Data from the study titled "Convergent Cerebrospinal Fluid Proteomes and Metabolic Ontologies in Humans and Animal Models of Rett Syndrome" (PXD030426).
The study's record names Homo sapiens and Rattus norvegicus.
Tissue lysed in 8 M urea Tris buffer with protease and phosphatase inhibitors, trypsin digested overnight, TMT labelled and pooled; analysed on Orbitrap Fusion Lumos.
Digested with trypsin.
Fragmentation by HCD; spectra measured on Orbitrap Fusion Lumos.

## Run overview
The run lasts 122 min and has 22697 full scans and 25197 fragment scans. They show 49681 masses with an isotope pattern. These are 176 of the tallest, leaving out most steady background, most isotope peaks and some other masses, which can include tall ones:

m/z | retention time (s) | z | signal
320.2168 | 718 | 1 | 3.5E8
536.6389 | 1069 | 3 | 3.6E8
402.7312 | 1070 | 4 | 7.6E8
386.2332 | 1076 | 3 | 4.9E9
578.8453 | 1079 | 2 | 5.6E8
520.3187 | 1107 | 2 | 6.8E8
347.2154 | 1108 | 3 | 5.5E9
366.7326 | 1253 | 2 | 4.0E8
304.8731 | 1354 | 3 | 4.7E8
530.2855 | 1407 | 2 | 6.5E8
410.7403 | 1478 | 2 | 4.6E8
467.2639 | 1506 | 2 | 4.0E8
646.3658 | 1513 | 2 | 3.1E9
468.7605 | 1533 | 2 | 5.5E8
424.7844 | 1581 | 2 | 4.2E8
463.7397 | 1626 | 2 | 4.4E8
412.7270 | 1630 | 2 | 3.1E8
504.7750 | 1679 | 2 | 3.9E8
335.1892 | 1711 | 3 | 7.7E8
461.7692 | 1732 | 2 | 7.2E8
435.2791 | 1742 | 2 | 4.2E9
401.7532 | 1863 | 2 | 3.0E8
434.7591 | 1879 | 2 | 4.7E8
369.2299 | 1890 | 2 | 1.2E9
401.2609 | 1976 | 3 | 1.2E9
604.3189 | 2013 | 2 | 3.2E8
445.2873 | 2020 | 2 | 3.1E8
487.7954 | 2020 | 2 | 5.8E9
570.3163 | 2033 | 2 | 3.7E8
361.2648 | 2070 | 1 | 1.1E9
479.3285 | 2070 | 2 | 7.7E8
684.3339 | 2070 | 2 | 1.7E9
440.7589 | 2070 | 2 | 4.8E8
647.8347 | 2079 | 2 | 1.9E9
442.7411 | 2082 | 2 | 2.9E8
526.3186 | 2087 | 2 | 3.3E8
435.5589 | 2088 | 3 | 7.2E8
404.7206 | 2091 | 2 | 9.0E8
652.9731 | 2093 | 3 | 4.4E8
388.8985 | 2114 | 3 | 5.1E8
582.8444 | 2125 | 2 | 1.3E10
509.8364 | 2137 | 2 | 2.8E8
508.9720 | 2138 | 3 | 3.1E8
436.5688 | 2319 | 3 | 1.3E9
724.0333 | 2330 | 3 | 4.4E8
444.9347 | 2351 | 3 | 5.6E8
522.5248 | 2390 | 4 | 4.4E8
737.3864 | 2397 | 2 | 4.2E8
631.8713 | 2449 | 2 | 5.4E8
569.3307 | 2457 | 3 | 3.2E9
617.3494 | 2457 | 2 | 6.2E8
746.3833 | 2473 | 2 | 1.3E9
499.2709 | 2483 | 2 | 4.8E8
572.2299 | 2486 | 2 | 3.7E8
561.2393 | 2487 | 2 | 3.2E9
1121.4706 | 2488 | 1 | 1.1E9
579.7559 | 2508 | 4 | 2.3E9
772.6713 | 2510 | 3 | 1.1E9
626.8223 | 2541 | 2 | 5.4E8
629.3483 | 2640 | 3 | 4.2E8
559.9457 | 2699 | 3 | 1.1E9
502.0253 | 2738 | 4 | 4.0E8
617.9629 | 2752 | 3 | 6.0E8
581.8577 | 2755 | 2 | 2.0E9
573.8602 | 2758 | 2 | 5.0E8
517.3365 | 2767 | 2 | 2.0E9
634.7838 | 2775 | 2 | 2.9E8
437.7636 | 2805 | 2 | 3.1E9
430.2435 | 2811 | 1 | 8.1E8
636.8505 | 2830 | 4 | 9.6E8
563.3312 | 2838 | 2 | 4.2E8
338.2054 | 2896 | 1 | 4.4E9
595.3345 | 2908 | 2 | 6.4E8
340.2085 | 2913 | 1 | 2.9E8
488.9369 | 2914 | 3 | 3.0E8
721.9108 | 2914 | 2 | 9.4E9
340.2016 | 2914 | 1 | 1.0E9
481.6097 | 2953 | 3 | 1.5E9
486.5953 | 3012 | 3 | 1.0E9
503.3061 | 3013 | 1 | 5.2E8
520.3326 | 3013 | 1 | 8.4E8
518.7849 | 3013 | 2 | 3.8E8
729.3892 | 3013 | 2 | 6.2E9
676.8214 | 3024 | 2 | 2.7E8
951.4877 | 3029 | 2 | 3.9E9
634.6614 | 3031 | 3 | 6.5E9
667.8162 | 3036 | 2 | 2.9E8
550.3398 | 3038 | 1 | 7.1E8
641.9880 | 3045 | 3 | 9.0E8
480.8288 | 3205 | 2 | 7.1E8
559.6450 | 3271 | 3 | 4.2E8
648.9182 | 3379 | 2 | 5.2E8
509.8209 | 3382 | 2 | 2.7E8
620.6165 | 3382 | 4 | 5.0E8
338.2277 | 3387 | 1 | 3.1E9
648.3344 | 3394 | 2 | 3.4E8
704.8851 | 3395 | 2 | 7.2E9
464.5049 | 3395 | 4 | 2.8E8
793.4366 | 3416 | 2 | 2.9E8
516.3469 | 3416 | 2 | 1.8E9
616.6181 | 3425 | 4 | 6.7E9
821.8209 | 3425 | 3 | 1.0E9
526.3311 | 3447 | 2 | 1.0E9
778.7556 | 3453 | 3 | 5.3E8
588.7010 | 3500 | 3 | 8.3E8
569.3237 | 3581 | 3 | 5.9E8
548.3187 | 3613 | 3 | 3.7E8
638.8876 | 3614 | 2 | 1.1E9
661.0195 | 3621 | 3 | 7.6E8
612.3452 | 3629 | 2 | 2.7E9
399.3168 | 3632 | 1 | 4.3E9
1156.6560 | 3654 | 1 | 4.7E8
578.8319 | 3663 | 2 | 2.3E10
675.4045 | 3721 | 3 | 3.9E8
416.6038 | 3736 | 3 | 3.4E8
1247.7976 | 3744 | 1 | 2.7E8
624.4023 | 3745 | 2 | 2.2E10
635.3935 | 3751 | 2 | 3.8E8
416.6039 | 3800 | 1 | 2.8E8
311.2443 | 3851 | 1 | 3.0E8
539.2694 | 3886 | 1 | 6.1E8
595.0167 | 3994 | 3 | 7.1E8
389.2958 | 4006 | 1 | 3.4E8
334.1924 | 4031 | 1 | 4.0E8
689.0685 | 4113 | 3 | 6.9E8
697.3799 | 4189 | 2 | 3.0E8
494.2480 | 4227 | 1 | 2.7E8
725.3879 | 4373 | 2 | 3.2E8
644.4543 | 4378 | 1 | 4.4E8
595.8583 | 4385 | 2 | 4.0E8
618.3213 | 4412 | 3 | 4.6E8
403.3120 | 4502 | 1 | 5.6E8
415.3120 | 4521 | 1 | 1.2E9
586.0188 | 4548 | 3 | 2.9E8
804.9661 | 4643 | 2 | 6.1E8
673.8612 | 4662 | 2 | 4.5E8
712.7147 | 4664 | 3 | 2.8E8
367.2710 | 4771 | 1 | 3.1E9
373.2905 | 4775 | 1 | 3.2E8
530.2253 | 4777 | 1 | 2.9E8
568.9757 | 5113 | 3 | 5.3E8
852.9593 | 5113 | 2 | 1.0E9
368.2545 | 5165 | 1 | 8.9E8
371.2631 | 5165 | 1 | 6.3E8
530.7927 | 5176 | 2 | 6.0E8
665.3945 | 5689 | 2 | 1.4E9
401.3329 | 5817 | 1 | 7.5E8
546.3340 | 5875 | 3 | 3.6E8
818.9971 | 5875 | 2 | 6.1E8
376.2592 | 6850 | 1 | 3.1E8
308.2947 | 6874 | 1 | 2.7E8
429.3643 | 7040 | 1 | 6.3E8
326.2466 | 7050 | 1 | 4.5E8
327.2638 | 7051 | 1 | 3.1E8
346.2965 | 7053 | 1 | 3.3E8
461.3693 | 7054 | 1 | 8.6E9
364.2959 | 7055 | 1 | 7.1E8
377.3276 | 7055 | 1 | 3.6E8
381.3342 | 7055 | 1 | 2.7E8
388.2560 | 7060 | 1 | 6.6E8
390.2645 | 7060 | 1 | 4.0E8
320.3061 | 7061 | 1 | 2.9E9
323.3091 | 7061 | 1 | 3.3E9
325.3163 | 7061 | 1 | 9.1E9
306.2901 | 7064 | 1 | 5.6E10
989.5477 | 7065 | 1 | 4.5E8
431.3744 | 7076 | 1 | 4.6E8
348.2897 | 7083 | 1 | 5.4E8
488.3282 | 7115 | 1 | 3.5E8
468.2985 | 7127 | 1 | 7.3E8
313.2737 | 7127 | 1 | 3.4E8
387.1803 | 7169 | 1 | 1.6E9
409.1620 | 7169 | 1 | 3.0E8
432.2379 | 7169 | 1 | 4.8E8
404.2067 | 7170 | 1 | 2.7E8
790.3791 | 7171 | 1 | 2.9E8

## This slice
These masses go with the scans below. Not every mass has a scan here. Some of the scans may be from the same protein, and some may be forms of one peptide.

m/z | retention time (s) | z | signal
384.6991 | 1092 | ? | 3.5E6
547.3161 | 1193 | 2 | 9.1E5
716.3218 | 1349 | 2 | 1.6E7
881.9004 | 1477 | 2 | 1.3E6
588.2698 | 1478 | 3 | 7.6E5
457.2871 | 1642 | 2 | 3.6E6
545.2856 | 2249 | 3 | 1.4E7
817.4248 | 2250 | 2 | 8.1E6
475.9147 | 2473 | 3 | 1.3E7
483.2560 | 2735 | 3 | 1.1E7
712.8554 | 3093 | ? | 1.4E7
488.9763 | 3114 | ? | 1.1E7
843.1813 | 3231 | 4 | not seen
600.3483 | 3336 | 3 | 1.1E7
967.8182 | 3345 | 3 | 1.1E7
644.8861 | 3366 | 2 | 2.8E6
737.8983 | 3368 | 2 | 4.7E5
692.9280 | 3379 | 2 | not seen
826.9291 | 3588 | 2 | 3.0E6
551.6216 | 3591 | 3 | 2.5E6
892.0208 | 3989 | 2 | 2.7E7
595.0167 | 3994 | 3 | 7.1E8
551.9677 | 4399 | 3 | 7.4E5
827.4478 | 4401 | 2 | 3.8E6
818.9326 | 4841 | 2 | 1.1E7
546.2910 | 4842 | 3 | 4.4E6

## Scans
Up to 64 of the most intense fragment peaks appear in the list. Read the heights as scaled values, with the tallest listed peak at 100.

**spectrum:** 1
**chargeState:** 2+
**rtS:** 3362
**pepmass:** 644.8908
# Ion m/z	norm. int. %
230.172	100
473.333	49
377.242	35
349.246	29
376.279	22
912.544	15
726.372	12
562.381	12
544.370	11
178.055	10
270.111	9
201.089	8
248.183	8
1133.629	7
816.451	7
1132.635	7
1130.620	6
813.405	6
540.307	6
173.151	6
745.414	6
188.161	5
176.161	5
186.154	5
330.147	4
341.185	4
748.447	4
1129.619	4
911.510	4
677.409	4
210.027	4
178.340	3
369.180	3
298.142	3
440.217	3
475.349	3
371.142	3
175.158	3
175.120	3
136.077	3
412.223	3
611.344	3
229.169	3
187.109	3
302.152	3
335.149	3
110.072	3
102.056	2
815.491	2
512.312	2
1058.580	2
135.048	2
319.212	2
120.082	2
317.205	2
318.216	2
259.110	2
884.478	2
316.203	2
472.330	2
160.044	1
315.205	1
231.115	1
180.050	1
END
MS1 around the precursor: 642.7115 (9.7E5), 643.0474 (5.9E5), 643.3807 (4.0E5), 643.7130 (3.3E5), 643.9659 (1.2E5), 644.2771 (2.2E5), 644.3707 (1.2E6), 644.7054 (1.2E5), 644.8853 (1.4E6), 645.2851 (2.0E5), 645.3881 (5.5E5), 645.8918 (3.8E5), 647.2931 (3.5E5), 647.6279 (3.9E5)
Possible peptides: {"[TMT6plex]-FPGDVAPK[TMT6plex]": "90%"}
Source protein: 72 kDa type IV collagenase (MMP2, P08253, Homo sapiens)
Peak annotations: 230.17 is cleaved tag; 473.33 is y2; 377.24 is b1; 349.25 is a1; 376.28 is y1; 912.54 is y7; 544.37 is y3; 270.11 is internal PGD; 816.45 is b6; 745.41 is b5; 369.18 is internal PGDV; 440.22 is internal PGDVA; 815.49 is y6; 120.08 is immonium F

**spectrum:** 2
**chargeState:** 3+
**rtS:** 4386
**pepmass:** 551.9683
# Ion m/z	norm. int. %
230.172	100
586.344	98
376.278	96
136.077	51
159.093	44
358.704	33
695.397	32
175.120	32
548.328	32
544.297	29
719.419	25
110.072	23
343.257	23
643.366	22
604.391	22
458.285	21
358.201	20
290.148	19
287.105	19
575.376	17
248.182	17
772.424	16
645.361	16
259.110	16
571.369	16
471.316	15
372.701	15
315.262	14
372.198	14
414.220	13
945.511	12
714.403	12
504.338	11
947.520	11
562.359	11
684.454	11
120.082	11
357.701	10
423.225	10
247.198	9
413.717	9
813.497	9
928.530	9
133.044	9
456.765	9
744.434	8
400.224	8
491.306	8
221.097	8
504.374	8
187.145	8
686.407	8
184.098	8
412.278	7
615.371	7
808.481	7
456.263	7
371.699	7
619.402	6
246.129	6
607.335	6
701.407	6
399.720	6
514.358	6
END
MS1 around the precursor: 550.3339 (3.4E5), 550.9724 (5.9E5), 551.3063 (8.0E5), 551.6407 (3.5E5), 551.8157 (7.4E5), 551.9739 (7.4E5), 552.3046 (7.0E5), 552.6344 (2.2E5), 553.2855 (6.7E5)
Possible peptides: {"[TMT6plex]-IQDWYDK[Succinyl]K[TMT6plex]": "90%"}
Source protein: Keratin, type I cytoskeletal 9 (KRT9, P35527, Homo sapiens) (or a close relative)
Peak annotations: 230.17 is cleaved tag; 586.34 is b3; 376.28 is y1; 136.08 is immonium Y; 159.09 is immonium W; 719.42 is y3; 343.26 is b1; 604.39 is y2; 772.42 is b4; 471.32 is b2; 315.26 is a1; 744.43 is a4; 701.41 is y3-H2O

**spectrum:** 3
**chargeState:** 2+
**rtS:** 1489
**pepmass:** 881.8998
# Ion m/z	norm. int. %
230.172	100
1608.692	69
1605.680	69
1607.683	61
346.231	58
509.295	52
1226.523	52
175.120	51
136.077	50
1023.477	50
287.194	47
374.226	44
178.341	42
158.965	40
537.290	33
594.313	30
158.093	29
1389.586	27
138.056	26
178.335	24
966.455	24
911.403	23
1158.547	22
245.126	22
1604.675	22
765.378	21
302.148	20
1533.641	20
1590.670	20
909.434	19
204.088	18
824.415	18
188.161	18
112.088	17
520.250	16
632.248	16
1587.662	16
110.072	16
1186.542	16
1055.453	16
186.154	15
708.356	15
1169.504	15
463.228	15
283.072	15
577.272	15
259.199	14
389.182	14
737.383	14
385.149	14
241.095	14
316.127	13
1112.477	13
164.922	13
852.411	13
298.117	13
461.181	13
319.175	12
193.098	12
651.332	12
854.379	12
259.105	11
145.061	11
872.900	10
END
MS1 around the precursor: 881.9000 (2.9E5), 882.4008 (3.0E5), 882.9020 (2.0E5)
Possible peptides: {"[TMT6plex]-GSYGGGGSGGGYGGGSGSR": "99%"}
Source protein: Keratin, type I cytoskeletal 9 (KRT9, P35527, Homo sapiens) (or a close relative)
Peak annotations: 230.17 is cleaved tag; 346.23 is a2; 509.30 is a3; 1226.52 is y16; 175.12 is y1; 136.08 is immonium Y; 1023.48 is b11; 287.19 is b1; 374.23 is b2; 537.29 is b3; 594.31 is b4; 158.09 is y1-NH3; 1389.59 is y17; 966.46 is b10; 911.40 is y11; 1158.55 is a12; 245.13 is y2-NH3; 765.38 is b7; 302.15 is y3-NH3; 909.43 is b9; 824.42 is a8; 112.09 is immonium R-NH3; 520.25 is y6; 1186.54 is b12; 1055.45 is y13; 708.36 is b6; 1169.50 is y15; 463.23 is y5; 577.27 is y7; 259.20 is a1; 389.18 is y4-NH3; 737.38 is a7; 1112.48 is y14; 852.41 is b8; 319.18 is y3; 651.33 is b5; 854.38 is y10; 259.11 is internal GGGS; 145.06 is internal GS; 872.90 is prec-H2O 2+

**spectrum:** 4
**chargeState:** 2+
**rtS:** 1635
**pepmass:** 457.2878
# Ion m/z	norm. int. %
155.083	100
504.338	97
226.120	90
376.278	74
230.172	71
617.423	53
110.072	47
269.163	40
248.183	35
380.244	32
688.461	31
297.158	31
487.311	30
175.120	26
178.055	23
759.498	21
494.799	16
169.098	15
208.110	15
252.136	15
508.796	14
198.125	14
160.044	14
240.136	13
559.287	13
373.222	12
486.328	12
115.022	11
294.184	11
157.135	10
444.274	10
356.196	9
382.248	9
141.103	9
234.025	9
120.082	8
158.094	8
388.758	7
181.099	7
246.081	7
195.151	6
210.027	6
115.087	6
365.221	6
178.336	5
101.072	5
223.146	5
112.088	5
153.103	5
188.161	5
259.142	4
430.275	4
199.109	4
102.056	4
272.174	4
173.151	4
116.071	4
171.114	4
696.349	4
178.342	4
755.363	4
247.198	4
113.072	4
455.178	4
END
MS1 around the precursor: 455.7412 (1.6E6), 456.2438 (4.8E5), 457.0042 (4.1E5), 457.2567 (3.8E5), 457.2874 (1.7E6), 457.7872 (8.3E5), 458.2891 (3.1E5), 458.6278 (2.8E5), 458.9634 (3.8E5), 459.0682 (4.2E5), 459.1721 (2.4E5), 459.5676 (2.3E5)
Possible peptides: {"GPAAIQK[TMT6plex]": "98%"}
Source protein: Keratin, type I cytoskeletal 9 (KRT9, P35527, Homo sapiens) (or a close relative)
Peak annotations: 155.08 is b2; 504.34 is y2; 226.12 is b3; 376.28 is y1; 230.17 is cleaved tag; 617.42 is y3; 269.16 is a4; 688.46 is y4; 297.16 is b4; 487.31 is y2-NH3; 759.50 is y5; 169.10 is internal PA; 208.11 is b3-H2O; 198.13 is a3; 240.14 is internal PAA; 486.33 is y2-H2O; 141.10 is internal PA-CO; 101.07 is immonium Q

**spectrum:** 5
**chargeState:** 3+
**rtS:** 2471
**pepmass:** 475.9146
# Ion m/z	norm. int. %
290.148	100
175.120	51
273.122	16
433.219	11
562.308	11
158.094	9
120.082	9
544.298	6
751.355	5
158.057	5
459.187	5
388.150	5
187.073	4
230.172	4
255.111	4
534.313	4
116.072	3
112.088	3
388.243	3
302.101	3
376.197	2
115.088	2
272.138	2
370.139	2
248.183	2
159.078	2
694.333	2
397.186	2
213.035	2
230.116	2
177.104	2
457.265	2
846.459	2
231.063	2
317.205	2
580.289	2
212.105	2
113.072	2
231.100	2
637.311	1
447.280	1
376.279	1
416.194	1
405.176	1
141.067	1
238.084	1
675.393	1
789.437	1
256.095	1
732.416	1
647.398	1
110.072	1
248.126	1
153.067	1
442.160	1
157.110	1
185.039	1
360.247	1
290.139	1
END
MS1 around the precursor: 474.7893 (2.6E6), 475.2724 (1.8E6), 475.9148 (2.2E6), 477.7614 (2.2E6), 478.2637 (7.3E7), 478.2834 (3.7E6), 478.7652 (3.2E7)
Possible peptides: {"[TMT6plex]-SASSLGGGFGGGSR": "99%"}
Source protein: Keratin, type I cytoskeletal 9 (KRT9, P35527, Homo sapiens) (or a close relative)
Peak annotations: 175.12 is y1; 433.22 is y5; 562.31 is b4; 158.09 is y1-NH3; 120.08 is immonium F; 544.30 is b4-H2O; 751.36 is y9; 230.17 is cleaved tag; 534.31 is a4; 112.09 is immonium R-NH3; 388.24 is b2; 376.20 is y4; 694.33 is y8; 457.27 is b3-H2O; 846.46 is b8; 317.21 is b1; 580.29 is y6; 637.31 is y7; 447.28 is a3; 416.19 is y5-NH3; 675.39 is b5; 789.44 is b7; 732.42 is b6; 647.40 is a5; 157.11 is y1-H2O; 360.25 is a2

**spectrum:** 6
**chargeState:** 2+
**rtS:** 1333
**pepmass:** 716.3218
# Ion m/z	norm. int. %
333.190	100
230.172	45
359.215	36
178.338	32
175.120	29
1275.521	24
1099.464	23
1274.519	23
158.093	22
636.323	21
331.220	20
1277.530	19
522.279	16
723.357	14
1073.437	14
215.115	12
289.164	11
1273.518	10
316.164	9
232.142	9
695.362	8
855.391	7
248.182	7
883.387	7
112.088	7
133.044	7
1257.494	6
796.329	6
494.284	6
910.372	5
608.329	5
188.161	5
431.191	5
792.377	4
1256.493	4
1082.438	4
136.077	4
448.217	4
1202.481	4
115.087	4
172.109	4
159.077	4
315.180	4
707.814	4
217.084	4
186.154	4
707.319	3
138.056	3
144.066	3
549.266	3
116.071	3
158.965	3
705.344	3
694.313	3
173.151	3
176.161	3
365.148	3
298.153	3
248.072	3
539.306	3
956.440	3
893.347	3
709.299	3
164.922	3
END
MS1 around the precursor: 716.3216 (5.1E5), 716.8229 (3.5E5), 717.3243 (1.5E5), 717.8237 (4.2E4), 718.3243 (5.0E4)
Possible peptides: {"[TMT6plex]-EYNSC[Carbamidomethyl]TDTGR": "99%"}
Source protein: 72 kDa type IV collagenase (MMP2, P08253, Homo sapiens)
Peak annotations: 333.19 is y3; 230.17 is cleaved tag; 359.22 is b1; 175.12 is y1; 1099.46 is b7; 158.09 is y1-NH3; 636.32 is b3; 331.22 is a1; 522.28 is b2; 723.36 is b4; 1073.44 is y9; 215.12 is y2-NH3; 316.16 is y3-NH3; 232.14 is y2; 695.36 is a4; 855.39 is a5; 883.39 is b5; 112.09 is immonium R-NH3; 133.04 is immonium C(cam); 796.33 is y7; 494.28 is a2; 910.37 is y8; 608.33 is a3; 431.19 is y4-NH3; 1082.44 is b7-NH3; 136.08 is immonium Y; 448.22 is y4; 159.08 is internal TG; 315.18 is y3-H2O; 707.81 is prec-NH3 2+; 217.08 is internal TD; 707.32 is prec-H2O 2+; 549.27 is y5; 705.34 is b4-H2O; 365.15 is internal YNS; 248.07 is internal SC[Carbamidomethyl]; 893.35 is y8-NH3; 709.30 is y6

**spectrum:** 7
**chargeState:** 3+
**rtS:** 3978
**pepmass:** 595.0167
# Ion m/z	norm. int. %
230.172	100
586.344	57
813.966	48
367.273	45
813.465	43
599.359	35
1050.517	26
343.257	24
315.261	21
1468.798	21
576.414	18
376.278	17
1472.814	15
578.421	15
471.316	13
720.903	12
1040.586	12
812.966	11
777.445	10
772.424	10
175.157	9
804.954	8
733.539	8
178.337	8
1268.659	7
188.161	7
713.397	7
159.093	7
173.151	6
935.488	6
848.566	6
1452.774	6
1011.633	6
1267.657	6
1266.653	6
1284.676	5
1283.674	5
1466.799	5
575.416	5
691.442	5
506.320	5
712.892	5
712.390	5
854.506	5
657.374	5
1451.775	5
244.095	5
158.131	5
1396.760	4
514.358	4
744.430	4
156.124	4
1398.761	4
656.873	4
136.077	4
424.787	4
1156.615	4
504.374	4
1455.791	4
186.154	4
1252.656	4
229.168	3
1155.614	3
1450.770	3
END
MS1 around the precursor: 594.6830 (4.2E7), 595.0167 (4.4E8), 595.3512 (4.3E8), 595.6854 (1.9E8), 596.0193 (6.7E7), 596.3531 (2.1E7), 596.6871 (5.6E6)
Against scan 2, the neutral mass is about 129.15 Da heavier. Recurring here: that scan's b1, b2, b3, b4 and y1. Shifted by that mass: that scan's y2 to 733.54, y3 to 848.57.
Possible peptides: {"[TMT6plex]-IQDWYDK[TMT6plex]K[TMT6plex]": "99%"}
Source protein: Keratin, type I cytoskeletal 9 (KRT9, P35527, Homo sapiens) (or a close relative)
Peak annotations: 230.17 is cleaved tag; 586.34 is b3; 367.27 is y2 2+; 599.36 is y5 2+; 1050.52 is b6; 343.26 is b1; 315.26 is a1; 376.28 is y1; 471.32 is b2; 720.90 is y7 2+; 772.42 is b4; 733.54 is y2; 713.40 is y7-NH3 2+ M+2; 159.09 is immonium W; 935.49 is b5; 848.57 is y3; 1011.63 is y4; 506.32 is y4 2+; 712.89 is y7-NH3 2+ M+1; 712.39 is y7-NH3 2+; 657.37 is y6 2+ M+1; 244.10 is internal QD; 744.43 is a4; 656.87 is y6 2+; 136.08 is immonium Y; 424.79 is y3 2+

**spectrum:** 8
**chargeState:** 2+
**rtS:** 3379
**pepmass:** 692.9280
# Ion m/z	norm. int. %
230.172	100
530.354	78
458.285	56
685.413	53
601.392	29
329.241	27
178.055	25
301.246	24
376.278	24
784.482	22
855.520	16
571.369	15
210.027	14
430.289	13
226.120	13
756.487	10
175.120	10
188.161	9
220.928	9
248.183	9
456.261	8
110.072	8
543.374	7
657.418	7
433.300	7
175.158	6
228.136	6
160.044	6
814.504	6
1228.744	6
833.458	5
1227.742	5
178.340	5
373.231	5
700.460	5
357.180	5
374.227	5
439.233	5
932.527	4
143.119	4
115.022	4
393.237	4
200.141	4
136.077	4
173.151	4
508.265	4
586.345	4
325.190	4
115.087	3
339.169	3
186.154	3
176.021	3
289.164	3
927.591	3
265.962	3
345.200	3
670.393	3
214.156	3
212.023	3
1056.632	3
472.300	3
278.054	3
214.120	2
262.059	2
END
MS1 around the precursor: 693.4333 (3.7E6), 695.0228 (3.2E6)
Possible peptides: {"[TMT6plex]-VEINVAPGK[TMT6plex]": "90%"}
Source protein: Keratin, type I cytoskeletal 9 (KRT9, P35527, Homo sapiens) (or a close relative)
Peak annotations: 230.17 is cleaved tag; 530.35 is y3; 458.29 is b2; 685.41 is b4; 601.39 is y4; 329.24 is b1; 301.25 is a1; 376.28 is y1; 784.48 is b5; 855.52 is b6; 571.37 is b3; 430.29 is a2; 226.12 is internal APG; 756.49 is a5; 543.37 is a3; 657.42 is a4; 433.30 is y2; 228.14 is internal IN; 814.50 is y6; 700.46 is y5; 357.18 is internal EIN; 200.14 is internal IN-CO; 325.19 is internal VAPG; 339.17 is internal EIN-H2O; 927.59 is y7; 1056.63 is y8; 214.12 is internal NV

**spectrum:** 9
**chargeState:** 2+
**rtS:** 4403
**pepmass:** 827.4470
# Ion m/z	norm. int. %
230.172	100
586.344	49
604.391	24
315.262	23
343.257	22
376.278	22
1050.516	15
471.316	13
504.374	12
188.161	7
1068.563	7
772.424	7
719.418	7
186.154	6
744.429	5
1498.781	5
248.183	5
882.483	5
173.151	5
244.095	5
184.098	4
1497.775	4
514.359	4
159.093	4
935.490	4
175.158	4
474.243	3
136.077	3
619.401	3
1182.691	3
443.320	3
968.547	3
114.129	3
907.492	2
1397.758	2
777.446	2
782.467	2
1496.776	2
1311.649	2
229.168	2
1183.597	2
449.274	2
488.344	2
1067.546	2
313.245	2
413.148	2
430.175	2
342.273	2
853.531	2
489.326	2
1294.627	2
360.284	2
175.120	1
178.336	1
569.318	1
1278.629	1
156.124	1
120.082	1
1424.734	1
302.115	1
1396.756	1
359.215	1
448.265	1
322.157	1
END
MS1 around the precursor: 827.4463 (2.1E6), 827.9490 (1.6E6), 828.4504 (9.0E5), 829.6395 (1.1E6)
The same neutral mass as scan 2, at another charge and at about the same time. The peaks in common include that scan's b1, b2, b3, b4, y1, y2 and y3.
Possible peptides: {"[TMT6plex]-IQDWYDK[Succinyl]K[TMT6plex]": "90%"}
Source protein: Keratin, type I cytoskeletal 9 (KRT9, P35527, Homo sapiens) (or a close relative)
Peak annotations: 230.17 is cleaved tag; 586.34 is b3; 604.39 is y2; 315.26 is a1; 343.26 is b1; 376.28 is y1; 1050.52 is b6; 471.32 is b2; 1068.56 is y5; 772.42 is b4; 719.42 is y3; 744.43 is a4; 882.48 is y4; 244.10 is internal QD; 159.09 is immonium W; 935.49 is b5; 136.08 is immonium Y; 443.32 is a2; 907.49 is a5; 1311.65 is y7; 1183.60 is y6; 430.18 is internal QDW; 1294.63 is y7-NH3; 569.32 is b3-NH3; 1278.63 is b7; 302.12 is internal DW

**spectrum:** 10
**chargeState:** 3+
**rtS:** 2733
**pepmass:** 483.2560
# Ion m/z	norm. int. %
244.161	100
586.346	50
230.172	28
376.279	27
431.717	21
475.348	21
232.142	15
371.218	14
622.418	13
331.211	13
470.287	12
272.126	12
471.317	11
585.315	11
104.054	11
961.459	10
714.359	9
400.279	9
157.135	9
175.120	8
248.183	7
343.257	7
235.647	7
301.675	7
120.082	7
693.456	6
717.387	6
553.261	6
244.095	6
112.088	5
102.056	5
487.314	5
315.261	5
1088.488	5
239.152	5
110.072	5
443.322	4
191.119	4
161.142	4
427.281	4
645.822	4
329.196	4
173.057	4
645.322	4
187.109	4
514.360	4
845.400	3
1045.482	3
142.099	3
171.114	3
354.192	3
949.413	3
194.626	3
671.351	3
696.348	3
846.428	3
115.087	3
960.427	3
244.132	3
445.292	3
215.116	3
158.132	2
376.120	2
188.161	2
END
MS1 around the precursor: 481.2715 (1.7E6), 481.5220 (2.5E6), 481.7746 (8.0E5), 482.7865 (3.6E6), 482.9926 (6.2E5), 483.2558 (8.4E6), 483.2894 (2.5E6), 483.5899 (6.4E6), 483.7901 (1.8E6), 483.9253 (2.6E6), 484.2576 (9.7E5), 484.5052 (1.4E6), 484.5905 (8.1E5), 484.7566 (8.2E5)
Relative to scan 7, this peptide measures about 335.28 Da lighter. Recurring here: scan 7's b1, b2, b3 and y1. Shifted by that mass, divided by the ion's charge: scan 7's y5 2+ to 431.72 (y4 2+ here), y7 2+ to 553.26 (y6 2+ here).
Possible peptides: {"[TMT6plex]-IQDWYDK[TMT6plex] and a sodium ion in place of a proton (+21.982 Da), position not fixed by the fragments": "80%"}
Source protein: Keratin, type I cytoskeletal 9 (KRT9, P35527, Homo sapiens) (or a close relative), if the peptide is right
Peak annotations: 586.35 is b3; 230.17 is cleaved tag; 376.28 is y1; 431.72 is y4 2+; 471.32 is b2; 343.26 is b1; 553.26 is y6 2+; 315.26 is a1; 1088.49 is y6-NH3; 443.32 is a2; 845.40 is y4-NH3; 960.43 is y5-NH3

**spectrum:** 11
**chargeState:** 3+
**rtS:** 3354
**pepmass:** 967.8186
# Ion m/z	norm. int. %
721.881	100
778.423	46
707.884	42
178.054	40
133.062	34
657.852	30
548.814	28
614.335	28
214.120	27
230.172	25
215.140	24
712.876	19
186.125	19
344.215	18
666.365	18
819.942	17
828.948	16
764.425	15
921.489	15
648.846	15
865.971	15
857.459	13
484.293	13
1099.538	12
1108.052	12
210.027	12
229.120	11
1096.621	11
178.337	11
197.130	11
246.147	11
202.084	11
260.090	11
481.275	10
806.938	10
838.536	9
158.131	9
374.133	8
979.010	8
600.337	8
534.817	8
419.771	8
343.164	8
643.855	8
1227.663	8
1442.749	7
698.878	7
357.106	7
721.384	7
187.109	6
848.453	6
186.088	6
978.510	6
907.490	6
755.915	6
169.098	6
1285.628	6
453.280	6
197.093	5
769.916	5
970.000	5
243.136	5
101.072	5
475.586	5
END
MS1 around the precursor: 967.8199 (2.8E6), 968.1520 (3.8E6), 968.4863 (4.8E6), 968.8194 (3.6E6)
Possible peptides: {"[TMT6plex]-NHK[TMT6plex]EEMSQLTGQNSGDVNVEIN": "99%"}
Source protein: Keratin, type I cytoskeletal 9 (KRT9, P35527, Homo sapiens) (or a close relative)
Peak annotations: 721.88 is b8 2+; 778.42 is b9 2+; 133.06 is y1; 657.85 is b7 2+; 548.81 is b5 2+; 614.34 is b6 2+; 214.12 is internal VN; 230.17 is cleaved tag; 215.14 is internal LT; 712.88 is b8-H2O 2+; 186.13 is internal VN-CO; 344.22 is b1; 819.94 is b10-H2O 2+; 828.95 is b10 2+; 921.49 is b12 2+; 648.85 is b7-H2O 2+; 857.46 is b11 2+; 484.29 is b4 2+; 1099.54 is b16-NH3 2+; 1108.05 is b16 2+; 229.12 is y2-NH3; 1096.62 is b5; 197.13 is internal LT-H2O; 246.15 is y2; 202.08 is internal NS; 260.09 is internal SGD; 481.28 is b2; 838.54 is b3; 374.13 is internal NSGD; 979.01 is b13 2+ M+1; 419.77 is b3 2+; 343.16 is internal NVE; 1227.66 is b6; 1442.75 is b8; 848.45 is b11-H2O 2+; 186.09 is internal GQ; 978.51 is b13 2+; 453.28 is a2; 769.92 is b9-NH3 2+; 970.00 is b13-NH3 2+; 243.14 is internal EI; 101.07 is immonium Q

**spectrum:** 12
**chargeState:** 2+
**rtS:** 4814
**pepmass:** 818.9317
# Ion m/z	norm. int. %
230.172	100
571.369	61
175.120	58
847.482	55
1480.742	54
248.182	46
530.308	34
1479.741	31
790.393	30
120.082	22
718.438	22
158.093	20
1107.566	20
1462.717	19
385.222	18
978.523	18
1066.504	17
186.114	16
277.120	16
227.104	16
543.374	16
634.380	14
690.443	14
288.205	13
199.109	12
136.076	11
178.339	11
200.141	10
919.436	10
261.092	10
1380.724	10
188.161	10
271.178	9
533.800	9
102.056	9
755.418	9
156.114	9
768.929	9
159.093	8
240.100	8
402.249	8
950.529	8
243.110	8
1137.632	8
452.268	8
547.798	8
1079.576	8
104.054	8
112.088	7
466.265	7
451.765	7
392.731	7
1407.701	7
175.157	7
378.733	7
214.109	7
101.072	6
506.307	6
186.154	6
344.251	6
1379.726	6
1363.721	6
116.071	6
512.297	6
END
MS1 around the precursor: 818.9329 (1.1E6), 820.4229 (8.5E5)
Possible peptides: {"[TMT6plex]-IK[Succinyl]FEMEQNLR": "90%"}
Source protein: Keratin, type I cytoskeletal 9 (KRT9, P35527, Homo sapiens) (or a close relative)
Peak annotations: 230.17 is cleaved tag; 571.37 is b2; 175.12 is y1; 847.48 is b4; 530.31 is y4; 790.39 is y6; 120.08 is immonium F; 718.44 is b3; 158.09 is y1-NH3; 1107.57 is b6; 385.22 is y3-NH3; 978.52 is b5; 1066.50 is y8; 277.12 is internal FE; 543.37 is a2; 690.44 is a3; 288.21 is y2; 919.44 is y7; 261.09 is internal EM; 271.18 is y2-NH3; 102.06 is immonium E; 402.25 is y3; 950.53 is a5; 243.11 is internal QN; 1079.58 is a6; 104.05 is immonium M; 112.09 is immonium R-NH3; 101.07 is immonium Q; 512.30 is y4-H2O

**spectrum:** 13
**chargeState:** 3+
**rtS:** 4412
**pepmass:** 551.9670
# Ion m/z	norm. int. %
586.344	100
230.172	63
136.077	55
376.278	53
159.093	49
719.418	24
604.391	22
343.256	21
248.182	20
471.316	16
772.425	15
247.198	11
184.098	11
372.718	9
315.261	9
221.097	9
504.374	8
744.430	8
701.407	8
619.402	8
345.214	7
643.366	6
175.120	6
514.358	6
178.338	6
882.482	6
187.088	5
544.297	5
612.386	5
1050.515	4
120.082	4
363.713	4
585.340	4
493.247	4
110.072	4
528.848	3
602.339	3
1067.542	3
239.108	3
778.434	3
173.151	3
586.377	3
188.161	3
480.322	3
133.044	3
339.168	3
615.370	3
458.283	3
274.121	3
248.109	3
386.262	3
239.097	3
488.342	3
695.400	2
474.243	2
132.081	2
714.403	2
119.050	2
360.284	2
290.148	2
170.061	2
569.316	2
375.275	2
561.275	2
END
The same neutral mass as scan 9, in a different charge state and at about the same time. Shared peaks include that scan's b2, b3, b4, b6, y1, y2, y3 and y4.
Possible peptides: {"[TMT6plex]-IQDWYDK[Succinyl]K[TMT6plex]": "90%"}
Source protein: Keratin, type I cytoskeletal 9 (KRT9, P35527, Homo sapiens) (or a close relative)
Peak annotations: 586.34 is b3; 230.17 is cleaved tag; 136.08 is immonium Y; 376.28 is y1; 159.09 is immonium W; 719.42 is y3; 604.39 is y2; 343.26 is b1; 471.32 is b2; 772.43 is b4; 315.26 is a1; 744.43 is a4; 701.41 is y3-H2O; 882.48 is y4; 1050.52 is b6; 586.38 is y2-H2O; 569.32 is b3-NH3

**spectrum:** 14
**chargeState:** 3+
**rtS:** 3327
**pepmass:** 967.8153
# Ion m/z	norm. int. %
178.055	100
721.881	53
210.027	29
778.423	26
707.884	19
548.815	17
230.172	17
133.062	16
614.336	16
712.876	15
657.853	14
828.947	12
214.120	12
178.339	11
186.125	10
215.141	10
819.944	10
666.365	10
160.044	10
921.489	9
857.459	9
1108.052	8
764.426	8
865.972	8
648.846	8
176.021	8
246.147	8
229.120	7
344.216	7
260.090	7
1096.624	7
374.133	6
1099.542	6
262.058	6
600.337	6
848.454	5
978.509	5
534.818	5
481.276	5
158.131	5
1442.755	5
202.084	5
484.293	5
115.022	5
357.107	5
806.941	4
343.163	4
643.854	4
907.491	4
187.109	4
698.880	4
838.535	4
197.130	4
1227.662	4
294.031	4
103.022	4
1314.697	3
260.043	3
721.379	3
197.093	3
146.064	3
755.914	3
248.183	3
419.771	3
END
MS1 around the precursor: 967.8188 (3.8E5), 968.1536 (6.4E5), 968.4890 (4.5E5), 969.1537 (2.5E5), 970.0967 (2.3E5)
Same precursor as scan 11 and at about the same time. Recurring here: that scan's b9 2+, b10 2+, b11 2+, b12 2+, b13 2+, b16 2+, y1 and y2.
Possible peptides: {"[TMT6plex]-NHK[TMT6plex]EEMSQLTGQNSGDVNVEIN": "99%"}
Source protein: Keratin, type I cytoskeletal 9 (KRT9, P35527, Homo sapiens) (or a close relative)
Peak annotations: 721.88 is b8 2+; 778.42 is b9 2+; 548.82 is b5 2+; 230.17 is cleaved tag; 133.06 is y1; 614.34 is b6 2+; 712.88 is b8-H2O 2+; 657.85 is b7 2+; 828.95 is b10 2+; 214.12 is internal VN; 186.13 is internal VN-CO; 215.14 is internal LT; 819.94 is b10-H2O 2+; 921.49 is b12 2+; 857.46 is b11 2+; 1108.05 is b16 2+; 648.85 is b7-H2O 2+; 246.15 is y2; 229.12 is y2-NH3; 344.22 is b1; 260.09 is internal SGD; 1096.62 is b5; 374.13 is internal NSGD; 1099.54 is b16-NH3 2+; 848.45 is b11-H2O 2+; 978.51 is b13 2+; 481.28 is b2; 1442.76 is b8; 202.08 is internal NS; 484.29 is b4 2+; 343.16 is internal NVE; 838.54 is b3; 197.13 is internal LT-H2O; 1227.66 is b6; 1314.70 is b7; 419.77 is b3 2+

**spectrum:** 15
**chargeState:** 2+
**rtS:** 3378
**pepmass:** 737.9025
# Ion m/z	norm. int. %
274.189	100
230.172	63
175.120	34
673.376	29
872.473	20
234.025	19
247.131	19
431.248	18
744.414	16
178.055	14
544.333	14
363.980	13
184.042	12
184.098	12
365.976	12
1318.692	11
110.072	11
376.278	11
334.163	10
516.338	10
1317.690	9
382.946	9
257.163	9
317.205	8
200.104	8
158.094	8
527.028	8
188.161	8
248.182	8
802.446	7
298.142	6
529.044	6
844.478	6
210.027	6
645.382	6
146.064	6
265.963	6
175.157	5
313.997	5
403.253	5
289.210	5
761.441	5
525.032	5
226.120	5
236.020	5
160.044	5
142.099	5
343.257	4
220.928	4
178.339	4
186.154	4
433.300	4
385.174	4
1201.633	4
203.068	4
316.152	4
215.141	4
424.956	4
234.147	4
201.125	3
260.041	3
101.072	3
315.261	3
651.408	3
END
Possible peptides: {"[TMT6plex]-SNLEAQITDVR": "90%"}
Source protein: Keratin, type I cytoskeletal 9 (KRT9, P35527, Homo sapiens) (or a close relative)
Peak annotations: 274.19 is y2; 230.17 is cleaved tag; 175.12 is y1; 673.38 is b4; 872.47 is b6; 431.25 is b2; 744.41 is b5; 544.33 is b3; 516.34 is a3; 257.16 is y2-NH3; 317.21 is b1; 200.10 is internal AQ; 158.09 is y1-NH3; 802.45 is y7; 298.14 is internal TDV-H2O; 844.48 is a6; 645.38 is a4; 403.25 is a2; 289.21 is a1; 1201.63 is b9; 316.15 is internal TDV; 215.14 is internal IT; 101.07 is immonium Q

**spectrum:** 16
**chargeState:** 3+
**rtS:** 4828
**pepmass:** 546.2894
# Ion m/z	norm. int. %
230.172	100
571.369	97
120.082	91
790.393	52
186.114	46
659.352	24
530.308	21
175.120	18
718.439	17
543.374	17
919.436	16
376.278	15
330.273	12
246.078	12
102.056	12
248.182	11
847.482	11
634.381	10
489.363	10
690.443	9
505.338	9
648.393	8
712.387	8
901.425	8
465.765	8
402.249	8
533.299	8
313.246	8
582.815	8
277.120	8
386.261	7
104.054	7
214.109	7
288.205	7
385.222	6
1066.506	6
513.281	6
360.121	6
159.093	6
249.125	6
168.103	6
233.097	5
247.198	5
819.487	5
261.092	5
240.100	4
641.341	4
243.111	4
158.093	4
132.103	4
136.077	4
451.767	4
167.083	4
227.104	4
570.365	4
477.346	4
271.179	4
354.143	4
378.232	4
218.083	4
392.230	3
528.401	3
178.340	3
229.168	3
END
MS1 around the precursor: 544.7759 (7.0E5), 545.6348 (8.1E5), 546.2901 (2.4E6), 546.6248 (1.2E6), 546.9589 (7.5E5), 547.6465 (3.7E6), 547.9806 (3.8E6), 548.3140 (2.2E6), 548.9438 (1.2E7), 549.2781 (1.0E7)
The same neutral mass as scan 12, at another charge and at about the same time. Recurring here: scan 12's b4, y1, y2, y3, y4, y6, y7 and y8.
Possible peptides: {"[TMT6plex]-IK[Succinyl]FEMEQNLR": "90%"}
Source protein: Keratin, type I cytoskeletal 9 (KRT9, P35527, Homo sapiens) (or a close relative)
Peak annotations: 230.17 is cleaved tag; 571.37 is b2; 120.08 is immonium F; 790.39 is y6; 659.35 is y5; 530.31 is y4; 175.12 is y1; 718.44 is b3; 543.37 is a2; 919.44 is y7; 102.06 is immonium E; 847.48 is b4; 690.44 is a3; 901.43 is y7-H2O; 402.25 is y3; 277.12 is internal FE; 104.05 is immonium M; 288.21 is y2; 385.22 is y3-NH3; 1066.51 is y8; 513.28 is y4-NH3; 249.13 is internal FE-CO; 233.10 is internal EM-CO; 819.49 is a4; 261.09 is internal EM; 641.34 is y5-H2O; 243.11 is internal QN; 158.09 is y1-NH3; 271.18 is y2-NH3

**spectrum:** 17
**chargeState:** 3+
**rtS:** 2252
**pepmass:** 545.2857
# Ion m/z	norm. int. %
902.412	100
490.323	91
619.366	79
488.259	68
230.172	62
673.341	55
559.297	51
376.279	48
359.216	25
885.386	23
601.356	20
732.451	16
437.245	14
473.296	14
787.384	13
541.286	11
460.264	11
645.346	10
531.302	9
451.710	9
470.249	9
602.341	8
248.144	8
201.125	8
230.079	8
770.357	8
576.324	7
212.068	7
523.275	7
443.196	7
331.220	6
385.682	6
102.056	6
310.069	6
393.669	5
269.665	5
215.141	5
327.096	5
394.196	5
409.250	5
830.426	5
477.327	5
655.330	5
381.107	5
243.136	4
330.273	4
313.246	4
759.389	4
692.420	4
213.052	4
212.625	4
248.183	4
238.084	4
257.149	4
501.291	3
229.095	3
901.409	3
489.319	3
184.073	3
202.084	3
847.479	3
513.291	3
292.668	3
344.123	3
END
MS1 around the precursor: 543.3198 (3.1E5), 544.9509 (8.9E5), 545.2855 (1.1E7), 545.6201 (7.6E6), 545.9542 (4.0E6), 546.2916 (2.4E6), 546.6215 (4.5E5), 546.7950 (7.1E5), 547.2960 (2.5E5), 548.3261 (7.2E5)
Possible peptides: {"[TMT6plex]-EEANNDLENK[TMT6plex]": "99%"}
Source protein: Keratin, type I cytoskeletal 9 (KRT9, P35527, Homo sapiens) (or a close relative)
Peak annotations: 902.41 is b6; 490.32 is y2; 619.37 is y3; 488.26 is b2; 230.17 is cleaved tag; 673.34 is b4; 559.30 is b3; 376.28 is y1; 359.22 is b1; 885.39 is b6-NH3; 601.36 is y3-H2O; 732.45 is y4; 473.30 is y2-NH3; 787.38 is b5; 541.29 is b3-H2O; 460.26 is a2; 645.35 is a4; 531.30 is a3; 470.25 is b2-H2O; 602.34 is y3-NH3; 230.08 is internal ND; 770.36 is b5-NH3; 331.22 is a1; 102.06 is immonium E; 215.14 is internal LE-CO; 655.33 is b4-H2O; 243.14 is internal LE; 759.39 is a5; 229.10 is internal NN; 202.08 is internal ND-CO; 847.48 is y5; 344.12 is internal NND

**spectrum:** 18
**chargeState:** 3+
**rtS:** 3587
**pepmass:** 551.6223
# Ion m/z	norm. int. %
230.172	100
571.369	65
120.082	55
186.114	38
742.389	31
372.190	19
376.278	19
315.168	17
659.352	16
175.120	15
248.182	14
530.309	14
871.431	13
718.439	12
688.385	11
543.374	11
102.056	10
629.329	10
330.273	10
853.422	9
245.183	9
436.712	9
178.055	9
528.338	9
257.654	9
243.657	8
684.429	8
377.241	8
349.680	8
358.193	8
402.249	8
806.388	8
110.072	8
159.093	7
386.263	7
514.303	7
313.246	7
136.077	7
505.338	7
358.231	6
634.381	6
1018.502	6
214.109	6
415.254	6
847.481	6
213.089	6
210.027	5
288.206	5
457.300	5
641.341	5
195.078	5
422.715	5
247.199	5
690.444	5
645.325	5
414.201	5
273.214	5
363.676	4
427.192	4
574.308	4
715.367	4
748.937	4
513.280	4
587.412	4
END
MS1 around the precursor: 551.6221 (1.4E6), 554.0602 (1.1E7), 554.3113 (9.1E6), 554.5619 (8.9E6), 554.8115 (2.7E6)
Relative to scan 12, the neutral mass is about 16.00 Da heavier. Shared peaks include scan 12's b2, b3, b4, y1, y2, y3 and y4. Moved by the same mass: scan 12's y6 to 806.39.
Possible peptides: {"[TMT6plex]-IK[Succinyl]FEM[Oxidation]EQNLR": "90%"}
Source protein: Keratin, type I cytoskeletal 9 (KRT9, P35527, Homo sapiens) (or a close relative)
Peak annotations: 230.17 is cleaved tag; 571.37 is b2; 120.08 is immonium F; 742.39 is y6-CH4SO; 659.35 is y5; 175.12 is y1; 530.31 is y4; 871.43 is y7-CH4SO; 718.44 is b3; 543.37 is a2; 102.06 is immonium E; 402.25 is y3; 806.39 is y6; 1018.50 is y8-CH4SO; 847.48 is b4; 288.21 is y2; 641.34 is y5-H2O; 690.44 is a3; 513.28 is y4-NH3

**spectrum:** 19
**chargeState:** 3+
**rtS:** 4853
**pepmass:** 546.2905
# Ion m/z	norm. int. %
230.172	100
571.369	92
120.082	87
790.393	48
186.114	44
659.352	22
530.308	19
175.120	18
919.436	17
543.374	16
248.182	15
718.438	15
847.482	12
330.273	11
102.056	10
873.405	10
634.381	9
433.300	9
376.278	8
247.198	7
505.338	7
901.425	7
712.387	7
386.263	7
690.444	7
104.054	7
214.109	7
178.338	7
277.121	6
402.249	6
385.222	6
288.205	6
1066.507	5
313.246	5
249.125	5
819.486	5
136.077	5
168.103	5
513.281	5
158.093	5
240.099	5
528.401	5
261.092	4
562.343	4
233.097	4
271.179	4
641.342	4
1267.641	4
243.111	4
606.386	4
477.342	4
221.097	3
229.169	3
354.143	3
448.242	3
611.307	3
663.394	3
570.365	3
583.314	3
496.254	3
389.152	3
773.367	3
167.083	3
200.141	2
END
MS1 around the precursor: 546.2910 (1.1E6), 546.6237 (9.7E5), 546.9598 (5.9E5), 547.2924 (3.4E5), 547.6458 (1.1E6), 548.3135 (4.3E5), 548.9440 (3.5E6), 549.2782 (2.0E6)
Same neutral mass as scan 12, in a different charge state. Shared peaks include scan 12's b4, y1, y2, y3, y4, y6, y7 and y8.
Possible peptides: {"[TMT6plex]-IK[Succinyl]FEMEQNLR": "90%"}
Source protein: Keratin, type I cytoskeletal 9 (KRT9, P35527, Homo sapiens) (or a close relative)
Peak annotations: 230.17 is cleaved tag; 571.37 is b2; 120.08 is immonium F; 790.39 is y6; 659.35 is y5; 530.31 is y4; 175.12 is y1; 919.44 is y7; 543.37 is a2; 718.44 is b3; 847.48 is b4; 102.06 is immonium E; 901.43 is y7-H2O; 690.44 is a3; 104.05 is immonium M; 277.12 is internal FE; 402.25 is y3; 385.22 is y3-NH3; 288.21 is y2; 1066.51 is y8; 249.13 is internal FE-CO; 819.49 is a4; 513.28 is y4-NH3; 158.09 is y1-NH3; 261.09 is internal EM; 233.10 is internal EM-CO; 271.18 is y2-NH3; 641.34 is y5-H2O; 243.11 is internal QN; 389.15 is internal MEQ; 773.37 is y6-NH3

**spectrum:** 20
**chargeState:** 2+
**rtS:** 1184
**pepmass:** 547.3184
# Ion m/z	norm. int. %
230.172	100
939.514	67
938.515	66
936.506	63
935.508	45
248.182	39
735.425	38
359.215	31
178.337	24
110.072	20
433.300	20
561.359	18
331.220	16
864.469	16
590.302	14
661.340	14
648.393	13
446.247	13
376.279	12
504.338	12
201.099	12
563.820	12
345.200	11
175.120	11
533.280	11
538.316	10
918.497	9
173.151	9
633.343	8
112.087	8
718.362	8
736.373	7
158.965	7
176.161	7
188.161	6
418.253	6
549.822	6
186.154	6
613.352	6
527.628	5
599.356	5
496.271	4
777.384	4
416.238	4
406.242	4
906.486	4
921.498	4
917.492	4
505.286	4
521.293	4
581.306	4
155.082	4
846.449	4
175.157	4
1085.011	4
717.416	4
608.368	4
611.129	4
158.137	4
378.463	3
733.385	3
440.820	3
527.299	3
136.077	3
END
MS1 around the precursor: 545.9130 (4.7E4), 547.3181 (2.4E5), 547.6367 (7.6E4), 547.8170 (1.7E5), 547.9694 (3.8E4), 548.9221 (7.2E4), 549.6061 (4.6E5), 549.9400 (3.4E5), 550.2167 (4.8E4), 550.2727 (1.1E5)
Possible peptides: {"[TMT6plex]-ESSGAGK[TMT6plex]": "99%"}
Source protein: Keratin, type I cytoskeletal 9 (KRT9, P35527, Homo sapiens) (or a close relative)
Peak annotations: 230.17 is cleaved tag; 735.43 is y6; 359.22 is b1; 433.30 is y2; 561.36 is y4; 331.22 is a1; 590.30 is b4; 661.34 is b5; 648.39 is y5; 446.25 is b2; 376.28 is y1; 504.34 is y3; 533.28 is b3; 538.32 is prec-H2O 2+; 633.34 is a5; 718.36 is b6; 418.25 is a2; 505.29 is a3; 717.42 is y6-H2O

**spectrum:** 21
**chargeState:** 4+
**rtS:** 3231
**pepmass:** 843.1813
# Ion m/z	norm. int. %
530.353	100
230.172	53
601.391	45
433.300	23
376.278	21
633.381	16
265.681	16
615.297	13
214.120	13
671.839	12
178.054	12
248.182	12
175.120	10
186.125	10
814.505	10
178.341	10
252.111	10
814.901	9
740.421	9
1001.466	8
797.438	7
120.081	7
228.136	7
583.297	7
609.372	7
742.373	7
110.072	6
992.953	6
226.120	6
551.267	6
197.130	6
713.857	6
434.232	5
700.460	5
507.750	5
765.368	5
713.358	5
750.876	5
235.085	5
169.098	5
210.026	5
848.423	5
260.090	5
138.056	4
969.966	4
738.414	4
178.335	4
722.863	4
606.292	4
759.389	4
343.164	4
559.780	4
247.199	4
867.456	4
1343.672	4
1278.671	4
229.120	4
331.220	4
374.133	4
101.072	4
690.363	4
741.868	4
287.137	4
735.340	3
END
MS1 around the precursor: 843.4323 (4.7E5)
Compared with scan 8, this peptide measures about 1984.85 Da heavier. The peaks in common include scan 8's y1, y2, y3, y4, y5 and y6.
Possible peptides: {"NHK[TMT6plex]EEM[Oxidation]SQLTGQNSGDVNVEINVAPGK[TMT6plex]": "99%"}
Source protein: Keratin, type I cytoskeletal 9 (KRT9, P35527, Homo sapiens) (or a close relative)
Peak annotations: 530.35 is y3; 230.17 is cleaved tag; 601.39 is y4; 433.30 is y2; 376.28 is y1; 265.68 is y3 2+; 615.30 is b8 2+; 214.12 is internal VN; 671.84 is b9 2+; 186.13 is internal VN-CO; 814.51 is y6; 252.11 is b2; 814.90 is b12 2+; 1001.47 is b16 2+; 228.14 is internal IN; 609.37 is b3; 110.07 is immonium H; 992.95 is b16-NH3 2+; 226.12 is internal APG; 551.27 is b7 2+; 713.86 is b10-H2O 2+ M+1; 434.23 is b5 2+; 700.46 is y5; 507.75 is b6 2+; 713.36 is b10-H2O 2+; 750.88 is b11 2+; 235.09 is b2-NH3; 169.10 is internal AP; 260.09 is internal SGD; 738.41 is b4; 606.29 is b8-H2O 2+; 343.16 is internal NVE; 867.46 is b5; 1278.67 is b9-CH4SO; 229.12 is internal VE; 374.13 is internal NSGD; 101.07 is immonium Q; 741.87 is b11-H2O 2+; 287.14 is internal TGQ

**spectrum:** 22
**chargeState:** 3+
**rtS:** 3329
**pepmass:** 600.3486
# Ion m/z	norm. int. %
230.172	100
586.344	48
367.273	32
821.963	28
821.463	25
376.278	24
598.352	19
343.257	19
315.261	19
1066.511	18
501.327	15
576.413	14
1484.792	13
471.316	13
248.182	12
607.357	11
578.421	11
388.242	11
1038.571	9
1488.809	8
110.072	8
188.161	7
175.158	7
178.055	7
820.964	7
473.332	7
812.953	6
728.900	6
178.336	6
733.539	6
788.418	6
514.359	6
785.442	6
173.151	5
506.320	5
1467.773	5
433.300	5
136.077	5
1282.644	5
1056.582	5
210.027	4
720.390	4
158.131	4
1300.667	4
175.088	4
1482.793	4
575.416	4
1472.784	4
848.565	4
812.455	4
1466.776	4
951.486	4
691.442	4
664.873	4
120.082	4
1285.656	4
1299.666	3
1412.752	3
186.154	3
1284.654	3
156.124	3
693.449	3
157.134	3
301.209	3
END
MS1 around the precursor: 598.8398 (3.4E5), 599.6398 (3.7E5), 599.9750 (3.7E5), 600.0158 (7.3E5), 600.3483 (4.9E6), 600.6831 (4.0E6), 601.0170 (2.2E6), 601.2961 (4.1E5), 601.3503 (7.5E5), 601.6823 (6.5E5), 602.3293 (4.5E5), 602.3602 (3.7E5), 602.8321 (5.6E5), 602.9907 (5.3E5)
Relative to scan 7, this peptide measures about 16.00 Da heavier. The peaks in common include scan 7's b1, b2, b3, y1, y2, y2 2+, y3 and y4 2+. Moved by the same mass, divided by the ion's charge: scan 7's b4 to 788.42, b5 to 951.49, b6 to 1066.51, y5 2+ to 607.36, y6 2+ to 664.87.
Possible peptides: {"[TMT6plex]-IQDW[Oxidation]YDK[TMT6plex]K[TMT6plex]": "90%"}
Source protein: Keratin, type I cytoskeletal 9 (KRT9, P35527, Homo sapiens) (or a close relative)
Peak annotations: 230.17 is cleaved tag; 586.34 is b3; 367.27 is y2 2+; 376.28 is y1; 598.35 is y5-H2O 2+; 343.26 is b1; 315.26 is a1; 1066.51 is b6; 471.32 is b2; 607.36 is y5 2+; 728.90 is y7 2+; 733.54 is y2; 788.42 is b4; 506.32 is y4 2+; 136.08 is immonium Y; 720.39 is y7-NH3 2+; 848.57 is y3; 951.49 is b5; 664.87 is y6 2+

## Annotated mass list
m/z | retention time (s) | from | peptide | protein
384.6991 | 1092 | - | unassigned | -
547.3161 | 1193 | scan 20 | [TMT6plex]-ESSGAGK[TMT6plex] | KRT9 (or a close relative)
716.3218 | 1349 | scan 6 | [TMT6plex]-EYNSC[Carbamidomethyl]TDTGR | MMP2
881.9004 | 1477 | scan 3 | [TMT6plex]-GSYGGGGSGGGYGGGSGSR | KRT9 (or a close relative)
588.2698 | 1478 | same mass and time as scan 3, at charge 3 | [TMT6plex]-GSYGGGGSGGGYGGGSGSR | KRT9 (or a close relative)
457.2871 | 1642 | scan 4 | GPAAIQK[TMT6plex] | KRT9 (or a close relative)
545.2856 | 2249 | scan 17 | [TMT6plex]-EEANNDLENK[TMT6plex] | KRT9 (or a close relative)
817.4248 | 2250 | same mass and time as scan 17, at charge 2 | [TMT6plex]-EEANNDLENK[TMT6plex] | KRT9 (or a close relative)
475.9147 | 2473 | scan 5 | [TMT6plex]-SASSLGGGFGGGSR | KRT9 (or a close relative)
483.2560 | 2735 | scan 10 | [TMT6plex]-IQDWYDK[TMT6plex] with a sodium ion in place of a proton (+21.982 Da); the site is not settled (uncertain) | KRT9 (or a close relative), if the peptide is right
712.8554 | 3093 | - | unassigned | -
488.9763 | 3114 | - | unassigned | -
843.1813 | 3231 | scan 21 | NHK[TMT6plex]EEM[Oxidation]SQLTGQNSGDVNVEINVAPGK[TMT6plex] | KRT9 (or a close relative)
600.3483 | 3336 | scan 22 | [TMT6plex]-IQDW[Oxidation]YDK[TMT6plex]K[TMT6plex] | KRT9 (or a close relative)
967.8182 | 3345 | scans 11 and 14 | [TMT6plex]-NHK[TMT6plex]EEMSQLTGQNSGDVNVEIN | KRT9 (or a close relative)
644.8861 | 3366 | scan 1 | [TMT6plex]-FPGDVAPK[TMT6plex] | MMP2
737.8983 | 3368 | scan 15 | [TMT6plex]-SNLEAQITDVR | KRT9 (or a close relative)
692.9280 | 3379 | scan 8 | [TMT6plex]-VEINVAPGK[TMT6plex] | KRT9 (or a close relative)
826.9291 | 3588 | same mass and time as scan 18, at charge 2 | [TMT6plex]-IK[Succinyl]FEM[Oxidation]EQNLR | KRT9 (or a close relative)
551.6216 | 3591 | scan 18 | [TMT6plex]-IK[Succinyl]FEM[Oxidation]EQNLR | KRT9 (or a close relative)
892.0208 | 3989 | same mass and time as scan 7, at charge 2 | [TMT6plex]-IQDWYDK[TMT6plex]K[TMT6plex] | KRT9 (or a close relative)
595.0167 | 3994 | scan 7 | [TMT6plex]-IQDWYDK[TMT6plex]K[TMT6plex] | KRT9 (or a close relative)
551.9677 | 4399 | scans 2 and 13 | [TMT6plex]-IQDWYDK[Succinyl]K[TMT6plex] | KRT9 (or a close relative)
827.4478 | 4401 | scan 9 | [TMT6plex]-IQDWYDK[Succinyl]K[TMT6plex] | KRT9 (or a close relative)
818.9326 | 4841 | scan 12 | [TMT6plex]-IK[Succinyl]FEMEQNLR | KRT9 (or a close relative)
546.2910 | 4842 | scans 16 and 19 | [TMT6plex]-IK[Succinyl]FEMEQNLR | KRT9 (or a close relative)

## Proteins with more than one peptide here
- Scans 1 and 6: 2 peptides of 72 kDa type IV collagenase (MMP2, P08253, Homo sapiens). These scans cover residues 37-44 and 243-252 of its 660 residues.
- Scans 2, 3, 4, 5, 7, 8, 9, 11, 12, 13, 14, 15, 16, 17, 18, 19, 20, 21 and 22: 11 peptides of Keratin, type I cytoskeletal 9 (KRT9, P35527, Homo sapiens). These scans cover residues 82-95, 175-199, 241-250, 291-317, 417-427, 466-472 and 495-513 of its 623 residues. Scan 10 may belong here too.